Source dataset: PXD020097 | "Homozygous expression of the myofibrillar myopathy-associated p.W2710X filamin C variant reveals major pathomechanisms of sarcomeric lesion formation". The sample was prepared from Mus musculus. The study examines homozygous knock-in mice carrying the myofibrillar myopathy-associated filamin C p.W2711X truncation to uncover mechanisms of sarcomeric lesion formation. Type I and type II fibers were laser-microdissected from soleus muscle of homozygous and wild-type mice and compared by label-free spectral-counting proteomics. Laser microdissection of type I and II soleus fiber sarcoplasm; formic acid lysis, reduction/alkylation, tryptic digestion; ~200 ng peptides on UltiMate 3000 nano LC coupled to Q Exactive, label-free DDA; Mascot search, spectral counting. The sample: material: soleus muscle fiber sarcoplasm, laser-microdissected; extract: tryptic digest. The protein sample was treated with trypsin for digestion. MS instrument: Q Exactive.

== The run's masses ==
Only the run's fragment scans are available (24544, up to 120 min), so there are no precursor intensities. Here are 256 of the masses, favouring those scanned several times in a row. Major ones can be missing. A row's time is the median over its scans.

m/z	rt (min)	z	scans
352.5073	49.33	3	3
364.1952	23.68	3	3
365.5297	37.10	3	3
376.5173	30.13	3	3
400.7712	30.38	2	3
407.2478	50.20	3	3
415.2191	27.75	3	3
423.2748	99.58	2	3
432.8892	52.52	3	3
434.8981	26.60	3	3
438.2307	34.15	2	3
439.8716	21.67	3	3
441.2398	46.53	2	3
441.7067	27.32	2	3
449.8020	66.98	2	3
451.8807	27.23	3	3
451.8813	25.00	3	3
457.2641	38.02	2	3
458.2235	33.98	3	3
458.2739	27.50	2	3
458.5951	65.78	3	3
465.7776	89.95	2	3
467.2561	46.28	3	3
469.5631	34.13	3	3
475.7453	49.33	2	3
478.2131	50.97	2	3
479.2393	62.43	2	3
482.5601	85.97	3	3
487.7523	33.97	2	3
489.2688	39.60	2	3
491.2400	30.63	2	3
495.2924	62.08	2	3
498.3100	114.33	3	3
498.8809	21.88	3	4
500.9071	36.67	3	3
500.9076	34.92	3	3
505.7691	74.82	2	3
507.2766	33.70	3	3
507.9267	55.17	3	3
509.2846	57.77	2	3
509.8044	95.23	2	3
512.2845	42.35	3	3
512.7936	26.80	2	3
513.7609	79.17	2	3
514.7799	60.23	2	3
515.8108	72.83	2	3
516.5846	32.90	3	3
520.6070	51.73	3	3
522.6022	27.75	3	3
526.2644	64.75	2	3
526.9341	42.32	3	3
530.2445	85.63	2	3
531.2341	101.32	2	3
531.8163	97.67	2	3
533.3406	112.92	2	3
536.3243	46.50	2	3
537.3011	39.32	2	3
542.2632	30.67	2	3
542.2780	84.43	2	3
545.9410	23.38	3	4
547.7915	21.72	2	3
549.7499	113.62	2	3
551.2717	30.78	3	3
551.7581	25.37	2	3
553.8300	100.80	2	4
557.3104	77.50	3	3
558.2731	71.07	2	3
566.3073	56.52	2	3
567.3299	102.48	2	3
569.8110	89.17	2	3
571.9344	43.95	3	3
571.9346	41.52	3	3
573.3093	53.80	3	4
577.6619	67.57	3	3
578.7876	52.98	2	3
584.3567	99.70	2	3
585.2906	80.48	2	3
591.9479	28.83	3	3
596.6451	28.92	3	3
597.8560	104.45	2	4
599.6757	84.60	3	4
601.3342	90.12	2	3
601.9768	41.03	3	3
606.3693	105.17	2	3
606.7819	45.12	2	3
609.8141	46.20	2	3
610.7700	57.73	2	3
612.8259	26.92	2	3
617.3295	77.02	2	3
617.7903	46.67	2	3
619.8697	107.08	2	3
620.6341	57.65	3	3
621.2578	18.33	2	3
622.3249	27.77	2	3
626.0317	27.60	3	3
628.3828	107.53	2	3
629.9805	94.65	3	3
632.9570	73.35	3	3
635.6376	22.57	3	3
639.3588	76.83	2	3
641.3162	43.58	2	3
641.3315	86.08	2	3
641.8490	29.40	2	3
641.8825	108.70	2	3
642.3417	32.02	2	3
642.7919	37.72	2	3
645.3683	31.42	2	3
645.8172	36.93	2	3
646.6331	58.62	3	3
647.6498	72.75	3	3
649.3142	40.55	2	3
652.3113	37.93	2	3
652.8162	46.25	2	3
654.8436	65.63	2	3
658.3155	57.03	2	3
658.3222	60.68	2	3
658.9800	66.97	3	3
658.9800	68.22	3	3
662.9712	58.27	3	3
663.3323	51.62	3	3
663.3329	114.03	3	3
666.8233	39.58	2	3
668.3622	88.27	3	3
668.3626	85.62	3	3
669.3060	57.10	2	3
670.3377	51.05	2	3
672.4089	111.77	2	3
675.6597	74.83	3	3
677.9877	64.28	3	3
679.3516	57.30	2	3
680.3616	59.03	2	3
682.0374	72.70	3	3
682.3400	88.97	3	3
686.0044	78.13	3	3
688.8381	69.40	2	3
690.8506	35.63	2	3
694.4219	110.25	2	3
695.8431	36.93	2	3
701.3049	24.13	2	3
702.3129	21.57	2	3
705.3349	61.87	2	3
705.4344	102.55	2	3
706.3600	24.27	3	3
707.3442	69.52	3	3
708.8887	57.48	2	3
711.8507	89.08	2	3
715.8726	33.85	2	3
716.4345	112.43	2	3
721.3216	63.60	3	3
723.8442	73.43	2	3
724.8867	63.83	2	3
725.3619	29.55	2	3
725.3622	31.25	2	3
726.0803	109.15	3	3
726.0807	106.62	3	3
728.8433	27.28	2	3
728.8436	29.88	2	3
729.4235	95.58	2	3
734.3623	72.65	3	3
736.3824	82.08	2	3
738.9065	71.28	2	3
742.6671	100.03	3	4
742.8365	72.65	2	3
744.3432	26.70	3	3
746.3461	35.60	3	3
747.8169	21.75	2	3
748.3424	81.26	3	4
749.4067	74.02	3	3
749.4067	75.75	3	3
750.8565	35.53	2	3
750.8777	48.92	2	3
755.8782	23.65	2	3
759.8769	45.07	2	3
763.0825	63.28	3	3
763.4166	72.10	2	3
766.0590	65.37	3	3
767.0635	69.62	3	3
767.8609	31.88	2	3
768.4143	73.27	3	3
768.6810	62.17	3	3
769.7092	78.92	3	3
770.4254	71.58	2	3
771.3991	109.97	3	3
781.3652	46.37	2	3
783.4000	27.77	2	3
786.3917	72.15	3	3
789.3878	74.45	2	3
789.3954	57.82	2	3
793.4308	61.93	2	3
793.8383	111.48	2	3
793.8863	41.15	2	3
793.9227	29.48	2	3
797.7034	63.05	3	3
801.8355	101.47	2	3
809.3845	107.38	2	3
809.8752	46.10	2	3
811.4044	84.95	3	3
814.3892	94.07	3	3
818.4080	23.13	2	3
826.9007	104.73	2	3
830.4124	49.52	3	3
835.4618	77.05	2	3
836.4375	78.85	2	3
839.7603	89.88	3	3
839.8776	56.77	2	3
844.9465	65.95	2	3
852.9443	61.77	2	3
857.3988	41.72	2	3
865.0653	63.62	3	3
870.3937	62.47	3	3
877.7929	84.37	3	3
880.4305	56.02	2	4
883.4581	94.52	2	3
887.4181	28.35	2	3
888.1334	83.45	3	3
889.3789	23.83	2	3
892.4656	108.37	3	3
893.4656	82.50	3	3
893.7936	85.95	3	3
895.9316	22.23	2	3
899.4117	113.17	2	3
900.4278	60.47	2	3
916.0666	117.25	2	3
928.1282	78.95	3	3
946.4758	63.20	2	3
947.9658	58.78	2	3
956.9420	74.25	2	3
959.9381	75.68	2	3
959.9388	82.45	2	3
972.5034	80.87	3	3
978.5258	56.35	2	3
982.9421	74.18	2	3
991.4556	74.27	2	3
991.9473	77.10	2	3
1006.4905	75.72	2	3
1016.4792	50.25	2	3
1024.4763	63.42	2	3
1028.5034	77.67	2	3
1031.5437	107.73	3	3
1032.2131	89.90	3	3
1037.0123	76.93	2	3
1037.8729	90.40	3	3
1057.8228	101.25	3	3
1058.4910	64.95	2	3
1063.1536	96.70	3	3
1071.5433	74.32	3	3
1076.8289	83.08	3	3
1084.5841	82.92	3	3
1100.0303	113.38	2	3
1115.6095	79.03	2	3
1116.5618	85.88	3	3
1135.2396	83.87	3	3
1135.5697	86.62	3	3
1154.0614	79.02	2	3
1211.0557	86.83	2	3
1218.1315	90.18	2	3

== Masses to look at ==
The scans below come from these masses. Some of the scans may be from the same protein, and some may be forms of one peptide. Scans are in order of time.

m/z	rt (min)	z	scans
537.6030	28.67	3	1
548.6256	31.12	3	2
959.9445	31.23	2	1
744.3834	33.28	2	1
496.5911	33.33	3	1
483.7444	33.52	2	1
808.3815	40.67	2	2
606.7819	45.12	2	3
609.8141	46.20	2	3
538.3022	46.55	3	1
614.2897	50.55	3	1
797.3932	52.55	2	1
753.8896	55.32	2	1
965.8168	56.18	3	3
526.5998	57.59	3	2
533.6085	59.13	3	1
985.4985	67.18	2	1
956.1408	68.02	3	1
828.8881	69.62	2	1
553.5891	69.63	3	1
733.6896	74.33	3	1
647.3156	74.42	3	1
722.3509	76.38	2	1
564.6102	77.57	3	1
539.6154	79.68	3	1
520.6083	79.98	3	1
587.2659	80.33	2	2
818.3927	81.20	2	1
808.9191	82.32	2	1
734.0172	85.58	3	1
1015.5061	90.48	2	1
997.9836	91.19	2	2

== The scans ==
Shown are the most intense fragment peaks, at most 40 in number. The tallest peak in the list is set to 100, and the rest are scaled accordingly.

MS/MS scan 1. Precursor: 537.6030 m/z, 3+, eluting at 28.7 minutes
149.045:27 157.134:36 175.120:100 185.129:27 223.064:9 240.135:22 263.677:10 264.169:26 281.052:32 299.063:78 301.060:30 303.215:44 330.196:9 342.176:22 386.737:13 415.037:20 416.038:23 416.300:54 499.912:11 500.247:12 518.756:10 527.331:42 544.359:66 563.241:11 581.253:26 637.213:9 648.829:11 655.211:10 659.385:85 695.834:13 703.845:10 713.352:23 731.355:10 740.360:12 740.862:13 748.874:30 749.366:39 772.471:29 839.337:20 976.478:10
Hits:
1) IAEKDEEIDQLKR, carrying an aluminium ion in place of three protons (+23.958 Da) at an undetermined site	0.90
Annotation:
175.120  y1+
303.215  y2+
416.300  y3+
544.359  y4+
659.385  y5+
330.196  y5++
772.471  y6+
386.737  y6++
749.366  y12++
499.912  y12+++
185.129  b2+
581.253  b5+
839.337  b7+
527.331  y4-NH3+
264.169  y4-NH3++
740.360  y12-H2O++
563.241  b5-H2O+
157.134  a2+
500.247  y12+++ M+1
740.862  y12-H2O++ M+1

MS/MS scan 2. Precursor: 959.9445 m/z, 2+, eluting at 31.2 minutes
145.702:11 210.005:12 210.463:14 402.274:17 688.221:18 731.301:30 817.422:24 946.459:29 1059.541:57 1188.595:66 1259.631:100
Hits:
1) YEETHAELEASQK[+27.9949]EAR	0.40
2) other	0.60
Annotation:
817.422  y7+
946.459  y8+
1059.541  y9+
1188.595  y10+
1259.631  y11+
731.301  b6+

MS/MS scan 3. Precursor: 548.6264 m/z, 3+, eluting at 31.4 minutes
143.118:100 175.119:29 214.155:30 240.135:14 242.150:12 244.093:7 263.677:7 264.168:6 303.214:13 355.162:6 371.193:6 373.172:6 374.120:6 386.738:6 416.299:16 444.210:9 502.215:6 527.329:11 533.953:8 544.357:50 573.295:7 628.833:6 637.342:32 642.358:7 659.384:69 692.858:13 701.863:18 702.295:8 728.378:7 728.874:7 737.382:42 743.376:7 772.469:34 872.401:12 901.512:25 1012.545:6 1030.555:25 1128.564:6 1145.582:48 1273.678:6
Relative to scan 1, the neutral mass is about 33.07 Da heavier. Recurring here: scan 1's y1+, y2+, y3+, y4+, y5+, y6+ and y6++. Moved by the same mass: that scan's b7+ to 872.401.
Hits:
1) [+57.0215]-IAEKDEEIDQLKR	0.90
Annotation:
175.119  y1+
303.214  y2+
416.299  y3+
544.357  y4+
659.384  y5+
772.469  y6+
386.738  y6++
901.512  y7+
1030.555  y8+
1145.582  y9+
573.295  y9++
1273.678  y10+
637.342  y10++
701.863  y11++
737.382  y12++
242.150  b2+
371.193  b3+
872.401  b7+
527.329  y4-NH3+
264.168  y4-NH3++
642.358  y5-NH3+
1012.545  y8-H2O+
1128.564  y9-NH3+
628.833  y10-NH3++
692.858  y11-H2O++
728.378  y12-H2O++
728.874  y12-NH3++
143.118  a1+
214.155  a2+
244.093  int DQ
355.162  int EKD-H2O
373.172  int EKD
374.120  int DEE
444.210  int AEKD
502.215  int EKDE

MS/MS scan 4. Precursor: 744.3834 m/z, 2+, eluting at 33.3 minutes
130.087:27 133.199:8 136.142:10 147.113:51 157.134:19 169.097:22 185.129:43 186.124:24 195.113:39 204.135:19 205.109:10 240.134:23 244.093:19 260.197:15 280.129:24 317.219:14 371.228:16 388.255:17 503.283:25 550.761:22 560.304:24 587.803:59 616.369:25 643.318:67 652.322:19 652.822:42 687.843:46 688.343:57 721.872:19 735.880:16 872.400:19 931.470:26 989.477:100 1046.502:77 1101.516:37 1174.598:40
Hits:
1) IAEKDE[+57.0215]EIDQLK	0.35
2) IAEKDEE[+57.0215]IDQLK	0.35
3) other	0.30
Annotation for the leading candidate:
147.113  y1+
260.197  y2+
388.255  y3+
503.283  y4+
616.369  y5+
931.470  y7+
1046.502  y8+
1174.598  y9+
587.803  y9++
652.322  y10++
687.843  y11++
185.129  b2+
872.400  b7+
550.761  b9++
130.087  y1-NH3+
371.228  y3-NH3+
643.318  y10-H2O++
157.134  a2+
244.093  int DQ
688.343  y11++ M+1

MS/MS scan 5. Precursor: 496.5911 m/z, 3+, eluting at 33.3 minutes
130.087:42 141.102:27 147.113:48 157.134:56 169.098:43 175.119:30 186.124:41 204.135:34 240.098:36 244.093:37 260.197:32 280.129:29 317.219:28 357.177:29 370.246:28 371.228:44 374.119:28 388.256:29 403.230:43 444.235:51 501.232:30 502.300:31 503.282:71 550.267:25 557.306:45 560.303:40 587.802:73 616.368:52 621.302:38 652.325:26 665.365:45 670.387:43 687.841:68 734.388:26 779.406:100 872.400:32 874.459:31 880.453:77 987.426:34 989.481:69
Compared with scan 3, this peptide measures about 156.11 Da lighter. Shared peaks include scan 3's b7+. Moved by the same mass: scan 3's y2+ to 147.113 (y1+ here), y3+ to 260.197 (y2+ here), y4+ to 388.256 (y3+ here), y5+ to 503.282 (y4+ here), y6+ to 616.368 (y5+ here).
Hits:
1) IAEK[+57.0215]DEEIDQLK	0.55
2) IAE[+57.0215]KDEEIDQLK	0.10
3) other	0.35
Annotation for the leading candidate:
147.113  y1+
260.197  y2+
388.256  y3+
503.282  y4+
616.368  y5+
874.459  y7+
989.481  y8+
587.802  y9++
652.325  y10++
687.841  y11++
872.400  b7+
130.087  y1-NH3+
370.246  y3-H2O+
371.228  y3-NH3+
157.134  a2+
357.177  int IDQ
374.119  int DEE
501.232  int AEK[+57.0215]D

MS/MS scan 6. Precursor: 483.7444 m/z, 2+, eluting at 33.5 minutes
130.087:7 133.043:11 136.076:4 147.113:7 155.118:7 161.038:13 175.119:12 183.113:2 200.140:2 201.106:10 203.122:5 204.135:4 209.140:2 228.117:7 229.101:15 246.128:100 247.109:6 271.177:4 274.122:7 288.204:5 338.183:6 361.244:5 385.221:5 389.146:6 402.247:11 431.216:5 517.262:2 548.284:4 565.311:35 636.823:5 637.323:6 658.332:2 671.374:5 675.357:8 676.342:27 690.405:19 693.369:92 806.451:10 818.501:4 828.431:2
Hits:
1) C[+57.0215]IQYNIR	0.99
Annotation:
175.119  y1+
288.204  y2+
402.247  y3+
565.311  y4+
693.369  y5+
806.451  y6+
274.122  b2+
271.177  y2-NH3+
385.221  y3-NH3+
548.284  y4-NH3+
676.342  y5-NH3+
133.043  a1+
246.128  a2+
136.076  immonium Y

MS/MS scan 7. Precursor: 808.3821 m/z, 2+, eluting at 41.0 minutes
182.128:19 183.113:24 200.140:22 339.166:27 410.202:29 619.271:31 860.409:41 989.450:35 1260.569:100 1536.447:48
Hits:
1) QVQAEAEGLADAEER	0.90
Annotation:
619.271  y5+
860.409  y8+
989.450  y9+
1260.569  y12+
339.166  b3-NH3+
410.202  b4-NH3+
200.140  a2+

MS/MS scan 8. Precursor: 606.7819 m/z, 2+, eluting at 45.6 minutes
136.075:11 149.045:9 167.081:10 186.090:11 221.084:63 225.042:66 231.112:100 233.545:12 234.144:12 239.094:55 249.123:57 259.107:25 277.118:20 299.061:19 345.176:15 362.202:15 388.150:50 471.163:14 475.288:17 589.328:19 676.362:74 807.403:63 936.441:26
Hits:
1) EFEMSNLQSK	0.99
Annotation:
234.144  y2+
362.202  y3+
475.288  y4+
589.328  y5+
676.362  y6+
807.403  y7+
936.441  y8+
277.118  b2+
345.176  y3-NH3+
259.107  b2-H2O+
388.150  b3-H2O+
249.123  a2+

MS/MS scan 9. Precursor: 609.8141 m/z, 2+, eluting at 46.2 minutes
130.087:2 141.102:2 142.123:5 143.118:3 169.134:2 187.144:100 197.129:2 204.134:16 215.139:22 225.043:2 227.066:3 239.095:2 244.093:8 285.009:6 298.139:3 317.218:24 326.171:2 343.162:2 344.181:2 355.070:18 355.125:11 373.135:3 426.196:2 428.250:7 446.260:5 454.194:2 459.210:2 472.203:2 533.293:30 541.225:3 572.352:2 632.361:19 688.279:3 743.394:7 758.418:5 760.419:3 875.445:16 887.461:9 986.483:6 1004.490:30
Hits: unknown

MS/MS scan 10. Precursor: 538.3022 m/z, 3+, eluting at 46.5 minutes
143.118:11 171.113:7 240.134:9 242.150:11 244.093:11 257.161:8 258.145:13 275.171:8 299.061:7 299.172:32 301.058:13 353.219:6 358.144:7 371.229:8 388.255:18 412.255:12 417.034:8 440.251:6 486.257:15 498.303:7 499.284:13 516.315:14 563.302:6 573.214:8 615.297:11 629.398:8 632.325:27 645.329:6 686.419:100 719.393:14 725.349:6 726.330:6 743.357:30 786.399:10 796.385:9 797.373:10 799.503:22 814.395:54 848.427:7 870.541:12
Hits:
1) KIEDEQAIGIQLQK	0.99
Annotation:
275.171  y2+
388.255  y3+
516.315  y4+
629.398  y5+
686.419  y6+
799.503  y7+
870.541  y8+
371.229  b3+
486.257  b4+
615.297  b5+
743.357  b6+
814.395  b7+
257.161  y2-H2O+
258.145  y2-NH3+
498.303  y4-H2O+
499.284  y4-NH3+
353.219  b3-H2O+
725.349  b6-H2O+
726.330  b6-NH3+
796.385  b7-H2O+
797.373  b7-NH3+
786.399  a7+
143.118  int IG-CO
171.113  int IG
242.150  int IQ
299.172  int GIQ
412.255  int IGIQ

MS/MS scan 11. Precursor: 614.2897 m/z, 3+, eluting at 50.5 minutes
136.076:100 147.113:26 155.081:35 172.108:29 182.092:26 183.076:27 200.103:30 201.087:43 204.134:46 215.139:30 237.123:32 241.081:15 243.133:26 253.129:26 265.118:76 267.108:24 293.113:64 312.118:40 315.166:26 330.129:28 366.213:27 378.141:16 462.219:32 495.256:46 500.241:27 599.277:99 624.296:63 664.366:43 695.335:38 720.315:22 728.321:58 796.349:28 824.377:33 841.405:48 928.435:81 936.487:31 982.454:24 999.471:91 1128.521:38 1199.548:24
Hits:
1) QAALEEAEASLEHEEGK	0.99
Annotation:
147.113  y1+
204.134  y2+
462.219  y4+
599.277  y5+
728.321  y6+
841.405  y7+
928.435  y8+
999.471  y9+
500.241  y9++
1128.521  y10+
1199.548  y11+
200.103  b2+
315.166  y3-H2O+
720.315  y13-H2O++
182.092  b2-H2O+
183.076  b2-NH3+
253.129  b3-H2O+
366.213  b4-H2O+
495.256  b5-H2O+
624.296  b6-H2O+
695.335  b7-H2O+
824.377  b8-H2O+
982.454  b10-H2O+
172.108  a2+
201.087  int EA
215.139  int LE-CO
243.133  int LE
267.108  int EH
312.118  int EEA-H2O
330.129  int EEA

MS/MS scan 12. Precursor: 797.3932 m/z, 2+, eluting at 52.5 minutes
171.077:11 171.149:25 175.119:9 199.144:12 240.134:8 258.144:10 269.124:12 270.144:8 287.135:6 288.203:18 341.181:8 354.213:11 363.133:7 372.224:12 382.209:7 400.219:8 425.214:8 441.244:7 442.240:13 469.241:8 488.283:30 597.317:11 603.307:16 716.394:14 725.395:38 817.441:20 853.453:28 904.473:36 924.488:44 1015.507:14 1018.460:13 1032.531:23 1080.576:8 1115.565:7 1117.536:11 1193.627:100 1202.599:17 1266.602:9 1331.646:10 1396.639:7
Hits:
1) VVESM[+15.9949]QSTLDAEIR	0.99
Annotation:
175.119  y1+
288.203  y2+
488.283  y4+
603.307  y5+
716.394  y6+
817.441  y7+
904.473  y8+
1032.531  y9+
1266.602  y11+
199.144  b2+
400.219  y3-NH3+
1015.507  y9-NH3+
1115.565  y10-CH4SO+
1202.599  y11-CH4SO+
1331.646  y12-CH4SO+
171.149  a2+
363.133  int SM[+15.9949]Q

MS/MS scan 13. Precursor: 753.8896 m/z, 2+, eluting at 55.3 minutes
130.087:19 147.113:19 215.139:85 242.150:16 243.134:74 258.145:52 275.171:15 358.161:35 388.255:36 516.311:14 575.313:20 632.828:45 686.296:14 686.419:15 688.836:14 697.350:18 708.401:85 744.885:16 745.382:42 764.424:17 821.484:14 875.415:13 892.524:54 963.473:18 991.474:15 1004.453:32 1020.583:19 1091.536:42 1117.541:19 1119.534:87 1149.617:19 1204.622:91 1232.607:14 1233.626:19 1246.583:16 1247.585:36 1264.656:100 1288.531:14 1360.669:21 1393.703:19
Hits: unidentified

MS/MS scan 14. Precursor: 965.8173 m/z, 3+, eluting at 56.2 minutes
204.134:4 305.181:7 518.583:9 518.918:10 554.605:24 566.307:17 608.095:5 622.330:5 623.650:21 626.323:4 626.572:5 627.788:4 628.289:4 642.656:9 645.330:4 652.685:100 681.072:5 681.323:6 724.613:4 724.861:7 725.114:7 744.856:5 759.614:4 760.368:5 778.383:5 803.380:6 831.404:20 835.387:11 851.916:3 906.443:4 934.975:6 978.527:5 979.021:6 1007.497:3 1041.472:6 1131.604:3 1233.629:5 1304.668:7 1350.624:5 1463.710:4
Hits: unidentified

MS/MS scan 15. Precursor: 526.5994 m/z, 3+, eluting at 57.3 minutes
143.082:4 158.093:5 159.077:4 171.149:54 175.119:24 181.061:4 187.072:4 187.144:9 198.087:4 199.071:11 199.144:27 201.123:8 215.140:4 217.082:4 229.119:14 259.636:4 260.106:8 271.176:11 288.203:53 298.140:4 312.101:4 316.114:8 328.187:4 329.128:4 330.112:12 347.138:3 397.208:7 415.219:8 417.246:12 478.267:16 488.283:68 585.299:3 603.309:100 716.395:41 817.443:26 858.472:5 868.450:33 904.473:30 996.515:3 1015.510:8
Relative to scan 12, this peptide measures about 16.00 Da lighter. The peaks in common include scan 12's b2+, y1+, y2+, y4+, y5+, y6+, y7+ and y8+.
Hits:
1) VVESMQSTLDAEIR	0.99
Annotation:
175.119  y1+
288.203  y2+
417.246  y3+
488.283  y4+
603.309  y5+
716.395  y6+
817.443  y7+
904.473  y8+
199.144  b2+
328.187  b3+
415.219  b4+
158.093  y1-NH3+
271.176  y2-NH3+
585.299  y5-H2O+
1015.510  y9-NH3+
397.208  b4-H2O+
171.149  a2+
159.077  int DA-CO
187.072  int DA
187.144  int TL-CO
199.071  int ES-H2O
201.123  int VE-CO
215.140  int TL
217.082  int ES
229.119  int VE
260.106  int MQ
316.114  int DAE
329.128  int SMQ-H2O
347.138  int SMQ

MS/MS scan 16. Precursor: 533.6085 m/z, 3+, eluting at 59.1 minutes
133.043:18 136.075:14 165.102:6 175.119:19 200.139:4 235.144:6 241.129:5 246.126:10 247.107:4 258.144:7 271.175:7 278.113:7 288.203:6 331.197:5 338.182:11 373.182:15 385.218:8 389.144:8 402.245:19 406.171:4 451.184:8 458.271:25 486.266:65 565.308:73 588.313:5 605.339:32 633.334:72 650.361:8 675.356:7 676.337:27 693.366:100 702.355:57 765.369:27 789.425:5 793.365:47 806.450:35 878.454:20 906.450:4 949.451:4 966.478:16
Compared with scan 6, this peptide measures about 632.33 Da heavier. The peaks in common include scan 6's y1+, y2+, y3+, y4+, y5+ and y6+. Moved by the same mass: scan 6's b2+ to 906.450 (b7+ here).
Hits:
1) RESIFC[+57.0215]IQYNIR	0.99
Annotation:
175.119  y1+
288.203  y2+
402.245  y3+
565.308  y4+
693.366  y5+
806.450  y6+
966.478  y7+
373.182  b3+
486.266  b4+
633.334  b5+
793.365  b6+
906.450  b7+
271.175  y2-NH3+
385.218  y3-NH3+
676.337  y5-NH3+
789.425  y6-NH3+
949.451  y7-NH3+
458.271  a4+
605.339  a5+
765.369  a6+
878.454  a7+
278.113  int YN
406.171  int QYN
133.043  immonium C(cam)
136.075  immonium Y

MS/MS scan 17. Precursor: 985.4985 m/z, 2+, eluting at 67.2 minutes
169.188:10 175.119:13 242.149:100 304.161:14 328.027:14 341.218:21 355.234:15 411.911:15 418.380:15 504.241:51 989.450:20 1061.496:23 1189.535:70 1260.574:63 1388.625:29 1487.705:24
Hits:
1) LQLQVQAEAEGLADAEER	0.99
Annotation:
175.119  y1+
304.161  y2+
504.241  y4+
989.450  y9+
1189.535  y11+
1260.574  y12+
1388.625  y13+
1487.705  y14+
242.149  b2+
355.234  b3+
341.218  int LQV

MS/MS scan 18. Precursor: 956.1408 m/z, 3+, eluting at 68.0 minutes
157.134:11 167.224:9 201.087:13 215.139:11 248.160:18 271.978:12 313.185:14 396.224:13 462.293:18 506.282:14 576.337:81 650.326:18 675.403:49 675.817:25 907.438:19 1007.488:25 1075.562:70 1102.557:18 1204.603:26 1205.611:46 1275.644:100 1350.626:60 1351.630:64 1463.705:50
Hits:
1) ALQEAHQQTLDDLQAEEDK[+27.9949]VNTLTK	0.90
Annotation:
248.160  y2+
462.293  y4+
576.337  y5+
675.403  y6+
1075.562  y9+
1204.603  y10+
1275.644  y11+
313.185  b3+
650.326  b6+
1007.488  b9+
1350.626  b12+
675.817  b12++
1463.705  b13+
1102.557  b10-H2O+
157.134  a2+
201.087  int EA
215.139  int TL
1351.630  b12+ M+1

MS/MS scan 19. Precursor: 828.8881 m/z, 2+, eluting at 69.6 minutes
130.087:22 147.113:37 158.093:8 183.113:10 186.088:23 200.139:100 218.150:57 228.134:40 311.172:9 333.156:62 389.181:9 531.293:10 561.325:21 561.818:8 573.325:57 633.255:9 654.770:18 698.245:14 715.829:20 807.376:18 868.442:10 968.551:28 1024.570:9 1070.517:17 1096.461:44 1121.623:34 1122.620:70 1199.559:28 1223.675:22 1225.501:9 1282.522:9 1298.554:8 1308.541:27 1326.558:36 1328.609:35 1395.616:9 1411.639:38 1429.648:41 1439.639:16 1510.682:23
Hits:
1) NLTEEMAGLDETIAK with a sodium ion in place of a proton (+21.982 Da); the site is not settled	0.90
Annotation:
147.113  y1+
218.150  y2+
561.325  y5+
868.442  y8+
1070.517  y10+
1199.559  y11+
1328.609  y12+
1429.648  y13+
228.134  b2+
1096.461  b10+
1225.501  b11+
1326.558  b12+
1439.639  b13+
1510.682  b14+
130.087  y1-NH3+
1411.639  y13-H2O+
311.172  b3-H2O+
1308.541  b12-H2O+
200.139  a2+
1298.554  a12+

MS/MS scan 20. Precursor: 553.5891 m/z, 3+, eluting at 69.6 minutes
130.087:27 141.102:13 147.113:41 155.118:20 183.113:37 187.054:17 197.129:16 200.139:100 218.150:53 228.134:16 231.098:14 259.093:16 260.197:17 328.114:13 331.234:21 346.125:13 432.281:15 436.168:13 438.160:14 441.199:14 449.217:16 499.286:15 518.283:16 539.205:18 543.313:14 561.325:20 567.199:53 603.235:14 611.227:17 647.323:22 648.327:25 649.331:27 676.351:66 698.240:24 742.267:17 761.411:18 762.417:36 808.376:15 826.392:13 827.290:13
Relative to scan 19, the neutral mass is about 1.98 Da heavier. Shared peaks include scan 19's b2+, y1+, y2+ and y5+.
Hits:
1) NLTEEMAGLDETIAK with an aluminium ion in place of three protons (+23.958 Da) (unlocalised)	0.90
Annotation:
147.113  y1+
218.150  y2+
331.234  y3+
432.281  y4+
561.325  y5+
676.351  y6+
228.134  b2+
611.227  b5+
742.267  b6+
130.087  y1-NH3+
543.313  y5-H2O+
200.139  a2+
231.098  int ET
328.114  int DET-H2O
346.125  int DET

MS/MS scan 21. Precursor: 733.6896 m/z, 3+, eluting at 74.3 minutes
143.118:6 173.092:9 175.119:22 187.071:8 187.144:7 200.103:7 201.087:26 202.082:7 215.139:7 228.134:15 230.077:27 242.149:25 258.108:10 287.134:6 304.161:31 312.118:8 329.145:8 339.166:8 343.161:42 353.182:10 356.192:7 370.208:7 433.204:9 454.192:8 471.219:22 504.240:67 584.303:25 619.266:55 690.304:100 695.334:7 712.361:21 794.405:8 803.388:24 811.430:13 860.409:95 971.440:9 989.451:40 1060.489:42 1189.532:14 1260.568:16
Relative to scan 17, the neutral mass is about 229.06 Da heavier. Shared peaks include scan 17's y1+, y2+, y4+, y9+, y11+ and y12+. Shifted by that mass: scan 17's b2+ to 471.219 (b4+ here), b3+ to 584.303 (b5+ here).
Hits:
1) NDLQLQVQAEAEGLADAEER	0.99
Annotation:
175.119  y1+
304.161  y2+
433.204  y3+
504.240  y4+
619.266  y5+
690.304  y6+
803.388  y7+
860.409  y8+
989.451  y9+
1060.489  y10+
1189.532  y11+
1260.568  y12+
230.077  b2+
343.161  b3+
471.219  b4+
584.303  b5+
712.361  b6+
811.430  b7+
287.134  y2-NH3+
971.440  y9-H2O+
454.192  b4-NH3+
695.334  b6-NH3+
794.405  b7-NH3+
202.082  a2+
173.092  int AE-CO
187.071  int EG
200.103  int QA
201.087  int AE
228.134  int QV
242.149  int LQ
258.108  int AEG
329.145  int QAE
356.192  int QVQ
370.208  int QLQ

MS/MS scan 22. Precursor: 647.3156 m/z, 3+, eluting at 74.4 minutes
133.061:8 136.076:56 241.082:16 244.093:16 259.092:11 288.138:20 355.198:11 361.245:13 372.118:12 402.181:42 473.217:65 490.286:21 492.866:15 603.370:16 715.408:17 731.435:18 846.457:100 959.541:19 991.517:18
Hits:
1) MK[+27.9949]NAYEESLDQLETLK	0.75
2) [+27.9949]-MKNAYEESLDQLETLK	0.15
Annotation for the leading candidate:
361.245  y3+
490.286  y4+
603.370  y5+
731.435  y6+
846.457  y7+
959.541  y8+
288.138  b2+
402.181  b3+
473.217  b4+
241.082  int EE-H2O
244.093  int DQ
259.092  int EE
136.076  immonium Y

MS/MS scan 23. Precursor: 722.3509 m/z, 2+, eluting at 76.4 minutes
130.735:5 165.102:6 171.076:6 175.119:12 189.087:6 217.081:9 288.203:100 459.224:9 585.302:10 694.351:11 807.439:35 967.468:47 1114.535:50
Hits:
1) ESIFC[+57.0215]IQYN[+0.9840]IR	0.98
Annotation:
175.119  y1+
288.203  y2+
694.351  y5+
807.439  y6+
967.468  y7+
1114.535  y8+
217.081  b2+
459.224  b4-H2O+
189.087  a2+

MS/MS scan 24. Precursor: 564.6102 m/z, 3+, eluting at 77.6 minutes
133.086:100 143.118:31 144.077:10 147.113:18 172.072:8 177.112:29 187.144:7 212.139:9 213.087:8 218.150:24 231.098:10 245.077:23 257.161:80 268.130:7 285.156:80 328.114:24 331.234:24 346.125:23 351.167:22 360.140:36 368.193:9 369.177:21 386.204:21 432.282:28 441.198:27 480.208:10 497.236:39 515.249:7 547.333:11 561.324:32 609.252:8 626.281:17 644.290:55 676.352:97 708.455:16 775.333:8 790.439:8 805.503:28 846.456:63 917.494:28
Relative to scan 20, this peptide measures about 33.06 Da heavier. Recurring here: scan 20's y1+, y2+, y3+, y4+, y5+ and y6+. Shifted by that mass: that scan's b5+ to 644.290, b6+ to 775.333.
Hits:
1) [+57.0215]-NLTEEMAGLDETIAK	0.90
Annotation:
147.113  y1+
218.150  y2+
331.234  y3+
432.282  y4+
561.324  y5+
676.352  y6+
846.456  y8+
917.494  y9+
172.072  b1+
285.156  b2+
386.204  b3+
515.249  b4+
644.290  b5+
775.333  b6+
268.130  b2-NH3+
368.193  b3-H2O+
369.177  b3-NH3+
497.236  b4-H2O+
626.281  b5-H2O+
144.077  a1+
257.161  a2+
213.087  int TE-H2O
231.098  int TE
245.077  int DE
328.114  int DET-H2O
346.125  int DET
360.140  int TEE

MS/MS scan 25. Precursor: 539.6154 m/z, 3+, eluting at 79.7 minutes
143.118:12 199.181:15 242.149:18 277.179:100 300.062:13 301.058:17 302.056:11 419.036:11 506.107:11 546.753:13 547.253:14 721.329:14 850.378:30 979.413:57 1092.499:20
Hits:
1) AGLLGLLEEMRDD[+57.0215]K	0.15
2) AGLLGLLEEMRD[+57.0215]DK	0.15
3) other	0.70
Annotation for the leading candidate:
721.329  y5+
850.378  y6+
979.413  y7+
1092.499  y8+
546.753  y8++
242.149  b3+
547.253  y8++ M+1

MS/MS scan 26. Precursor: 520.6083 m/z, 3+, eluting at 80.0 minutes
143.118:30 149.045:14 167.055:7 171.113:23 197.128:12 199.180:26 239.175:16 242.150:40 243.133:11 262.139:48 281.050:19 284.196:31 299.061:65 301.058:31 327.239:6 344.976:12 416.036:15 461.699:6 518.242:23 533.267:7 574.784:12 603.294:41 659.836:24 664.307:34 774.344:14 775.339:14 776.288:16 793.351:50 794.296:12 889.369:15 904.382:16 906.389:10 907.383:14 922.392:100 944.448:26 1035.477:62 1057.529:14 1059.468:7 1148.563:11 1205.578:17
Hits:
1) AGLLGLLEEMRDDK	0.99
Annotation:
262.139  y2+
533.267  y4+
664.307  y5+
793.351  y6+
922.392  y7+
461.699  y7++
1035.477  y8+
518.242  y8++
1148.563  y9+
574.784  y9++
1205.578  y10+
603.294  y10++
659.836  y11++
242.150  b3+
775.339  y6-H2O+
904.382  y7-H2O+
143.118  int GL-CO
171.113  int GL
243.133  int LE
284.196  int GLL

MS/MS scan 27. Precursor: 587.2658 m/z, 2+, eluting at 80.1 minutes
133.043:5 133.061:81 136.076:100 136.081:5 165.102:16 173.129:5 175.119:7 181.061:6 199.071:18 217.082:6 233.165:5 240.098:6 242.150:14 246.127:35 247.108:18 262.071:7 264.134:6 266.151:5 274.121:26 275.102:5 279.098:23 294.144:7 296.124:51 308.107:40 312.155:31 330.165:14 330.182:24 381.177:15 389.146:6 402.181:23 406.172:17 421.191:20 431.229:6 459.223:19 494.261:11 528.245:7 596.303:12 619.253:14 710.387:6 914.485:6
Hits:
1) ESIFC[+57.0215]IQYN	0.99
Annotation:
133.061  y1+
296.124  y2+
217.082  b2+
330.165  b3+
279.098  y2-NH3+
406.172  y3-H2O+
199.071  b2-H2O+
312.155  b3-H2O+
459.223  b4-H2O+
619.253  b5-H2O+
242.150  int IQ
246.127  int C[+57.0215]I-CO
274.121  int C[+57.0215]I
308.107  int FC[+57.0215]
402.181  int C[+57.0215]IQ
421.191  int IFC[+57.0215]
133.043  immonium C(cam)
136.076  immonium Y

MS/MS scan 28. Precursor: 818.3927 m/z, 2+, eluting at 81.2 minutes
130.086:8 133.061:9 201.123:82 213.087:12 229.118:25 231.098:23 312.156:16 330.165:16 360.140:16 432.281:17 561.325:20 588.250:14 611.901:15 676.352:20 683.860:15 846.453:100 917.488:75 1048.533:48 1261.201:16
Relative to scan 24, this peptide measures about 56.04 Da lighter. Recurring here: that scan's y4+, y5+, y6+, y8+ and y9+. Moved by the same mass: scan 24's b2+ to 229.118, b3+ to 330.165, b5+ to 588.250.
Hits:
1) N[+0.9840]LTEEMAGLDETIAK	0.98
Annotation:
432.281  y4+
561.325  y5+
676.352  y6+
846.453  y8+
917.488  y9+
1048.533  y10+
229.118  b2+
330.165  b3+
588.250  b5+
130.086  y1-NH3+
312.156  b3-H2O+
201.123  a2+
213.087  int TE-H2O
231.098  int TE
360.140  int TEE

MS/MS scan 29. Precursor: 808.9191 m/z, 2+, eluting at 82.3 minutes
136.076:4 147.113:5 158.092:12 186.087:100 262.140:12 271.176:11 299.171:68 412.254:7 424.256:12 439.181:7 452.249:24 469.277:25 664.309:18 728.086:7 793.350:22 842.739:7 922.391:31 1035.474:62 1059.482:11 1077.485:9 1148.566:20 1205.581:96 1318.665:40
Against scan 26, the neutral mass is about 57.02 Da heavier. The peaks in common include scan 26's y2+, y5+, y6+, y7+, y8+, y9+ and y10+. Shifted by that mass: that scan's b3+ to 299.171.
Hits:
1) [+57.0215]-AGLLGLLEEMRDDK	0.75
2) other	0.25
Annotation:
147.113  y1+
262.140  y2+
664.309  y5+
793.350  y6+
922.391  y7+
1035.474  y8+
1148.566  y9+
1205.581  y10+
1318.665  y11+
186.087  b2+
299.171  b3+
412.254  b4+
469.277  b5+
158.092  a2+
271.176  a3+

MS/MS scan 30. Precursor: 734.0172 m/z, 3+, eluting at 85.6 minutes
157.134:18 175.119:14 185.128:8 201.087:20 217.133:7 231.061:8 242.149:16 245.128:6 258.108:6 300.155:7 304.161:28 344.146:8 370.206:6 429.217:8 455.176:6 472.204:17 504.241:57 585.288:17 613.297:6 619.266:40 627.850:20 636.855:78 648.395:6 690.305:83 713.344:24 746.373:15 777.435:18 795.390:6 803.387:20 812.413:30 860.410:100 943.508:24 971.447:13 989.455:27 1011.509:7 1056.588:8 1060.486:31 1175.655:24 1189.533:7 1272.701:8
Relative to scan 21, the neutral mass is about 0.98 Da heavier. Recurring here: that scan's y4+, y5+, y6+, y7+, y8+, y9+, y10+ and y11+. Shifted by that mass: that scan's b2+ to 231.061, b3+ to 344.146, b4+ to 472.204, b5+ to 585.288, b6+ to 713.344.
Hits:
1) N[+0.9840]DLQLQVQAEAEGLADAEER	0.95
Annotation:
175.119  y1+
304.161  y2+
504.241  y4+
619.266  y5+
690.305  y6+
803.387  y7+
860.410  y8+
989.455  y9+
1060.486  y10+
1189.533  y11+
231.061  b2+
344.146  b3+
472.204  b4+
585.288  b5+
713.344  b6+
812.413  b7+
1011.509  b9+
971.447  y9-H2O+
455.176  b4-NH3+
795.390  b7-NH3+
157.134  int LA-CO
185.128  int LA
201.087  int AE
242.149  int LQ
258.108  int AEG
300.155  int EGL
370.206  int QLQ

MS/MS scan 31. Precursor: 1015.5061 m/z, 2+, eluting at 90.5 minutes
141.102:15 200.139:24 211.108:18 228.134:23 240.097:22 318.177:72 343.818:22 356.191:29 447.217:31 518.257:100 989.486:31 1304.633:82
Hits:
1) NLQQEISDLTEQIAEGGK[+57.0215]	0.20
2) NLQQEISDLTEQIAE[+57.0215]GGK	0.10
3) other	0.70
Annotation for the leading candidate:
318.177  y3+
447.217  y4+
518.257  y5+
989.486  y9+
1304.633  y12+
228.134  b2+
356.191  b3+
211.108  b2-NH3+
200.139  a2+

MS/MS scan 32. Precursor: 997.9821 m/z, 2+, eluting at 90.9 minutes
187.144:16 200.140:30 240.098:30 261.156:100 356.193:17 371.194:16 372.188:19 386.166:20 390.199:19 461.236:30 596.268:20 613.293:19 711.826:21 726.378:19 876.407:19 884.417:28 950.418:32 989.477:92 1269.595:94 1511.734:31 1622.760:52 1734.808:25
Hits:
1) NLQQEISDLTEQIAEGGK and a sodium ion in place of a proton (+21.982 Da), position not fixed by the fragments	0.90
Annotation:
261.156  y3+
390.199  y4+
461.236  y5+
1269.595  y12+
884.417  y16++
356.193  b3+
613.293  b5+
726.378  b6+
950.418  b8+
1734.808  b15+
372.188  y4-H2O+
1622.760  y15-NH3+
596.268  b5-NH3+
200.140  a2+
989.477  precursor-NH3++
371.194  int QEI
386.166  int QQE

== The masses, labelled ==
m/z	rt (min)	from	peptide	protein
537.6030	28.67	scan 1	IAEKDEEIDQLKR with an aluminium ion in place of three protons (+23.958 Da); the site is not settled	Myh2 (or a close relative)
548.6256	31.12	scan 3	[+57.0215]-IAEKDEEIDQLKR	Myh2 (or a close relative)
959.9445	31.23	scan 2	YEETHAELEASQK[+27.9949]EAR (only a guess)	Myh2, if the peptide is right
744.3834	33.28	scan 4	IAEKDE[+57.0215]EIDQLK (only a guess)	Myh2 (or a close relative), if the peptide is right
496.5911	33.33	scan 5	IAEK[+57.0215]DEEIDQLK (uncertain)	Myh2 (or a close relative), if the peptide is right
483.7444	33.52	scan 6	C[+57.0215]IQYNIR	Myh2 (or a close relative)
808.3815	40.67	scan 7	QVQAEAEGLADAEER	Myh2
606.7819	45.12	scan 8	EFEMSNLQSK	Myh2 (or a close relative)
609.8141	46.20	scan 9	unknown	-
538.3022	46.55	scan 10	KIEDEQAIGIQLQK	Myh2
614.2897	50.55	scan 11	QAALEEAEASLEHEEGK	Myh2 (or a close relative)
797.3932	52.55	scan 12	VVESM[+15.9949]QSTLDAEIR	Myh2 (or a close relative)
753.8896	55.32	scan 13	unknown	-
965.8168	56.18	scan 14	unknown	-
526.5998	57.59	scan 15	VVESMQSTLDAEIR	Myh2 (or a close relative)
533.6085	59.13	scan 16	RESIFC[+57.0215]IQYNIR	Myh2 (or a close relative)
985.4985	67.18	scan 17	LQLQVQAEAEGLADAEER	Myh2
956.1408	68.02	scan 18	ALQEAHQQTLDDLQAEEDK[+27.9949]VNTLTK	Myh2 (or a close relative)
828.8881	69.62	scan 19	NLTEEMAGLDETIAK + a sodium ion in place of a proton (+21.982 Da) (site open)	Myh2 (or a close relative)
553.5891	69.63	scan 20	NLTEEMAGLDETIAK + an aluminium ion in place of three protons (+23.958 Da) (site open)	Myh2 (or a close relative)
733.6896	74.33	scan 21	NDLQLQVQAEAEGLADAEER	Myh2
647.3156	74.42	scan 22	MK[+27.9949]NAYEESLDQLETLK (site uncertain)	Myh2
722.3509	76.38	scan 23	ESIFC[+57.0215]IQYN[+0.9840]IR	Myh2 (or a close relative)
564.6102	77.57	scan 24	[+57.0215]-NLTEEMAGLDETIAK	Myh2 (or a close relative)
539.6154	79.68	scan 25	AGLLGLLEEMRDD[+57.0215]K (only a guess)	Myh2 (or a close relative), if the peptide is right
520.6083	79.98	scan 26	AGLLGLLEEMRDDK	Myh2 (or a close relative)
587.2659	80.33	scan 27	ESIFC[+57.0215]IQYN	Myh2 (or a close relative)
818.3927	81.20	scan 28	N[+0.9840]LTEEMAGLDETIAK	Myh2 (or a close relative)
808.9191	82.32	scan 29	[+57.0215]-AGLLGLLEEMRDDK (uncertain)	Myh2 (or a close relative), if the peptide is right
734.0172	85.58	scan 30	N[+0.9840]DLQLQVQAEAEGLADAEER	Myh2
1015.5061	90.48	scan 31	NLQQEISDLTEQIAEGGK[+57.0215] (only a guess)	Myh2 (or a close relative), if the peptide is right
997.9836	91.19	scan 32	NLQQEISDLTEQIAEGGK and a sodium ion in place of a proton (+21.982 Da), position not fixed by the fragments	Myh2 (or a close relative)

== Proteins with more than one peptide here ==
- Scans 1, 3, 6, 7, 8, 10, 11, 12, 15, 16, 17, 18, 19, 20, 21, 22, 23, 24, 26, 27, 28, 30 and 32: 17 peptides of Myosin-2 (Myh2, G3UW82). These scans cover residues 774-787, 815-826, 892-911, 984-998, 1005-1029, 1091-1113, 1491-1506, 1511-1528, 1548-1564, 1583-1595 and 1600-1613 of its 1942 residues. 12 of the peptides could also come from a close relative. Scans 2, 4, 5, 25, 29 and 31 may belong here too.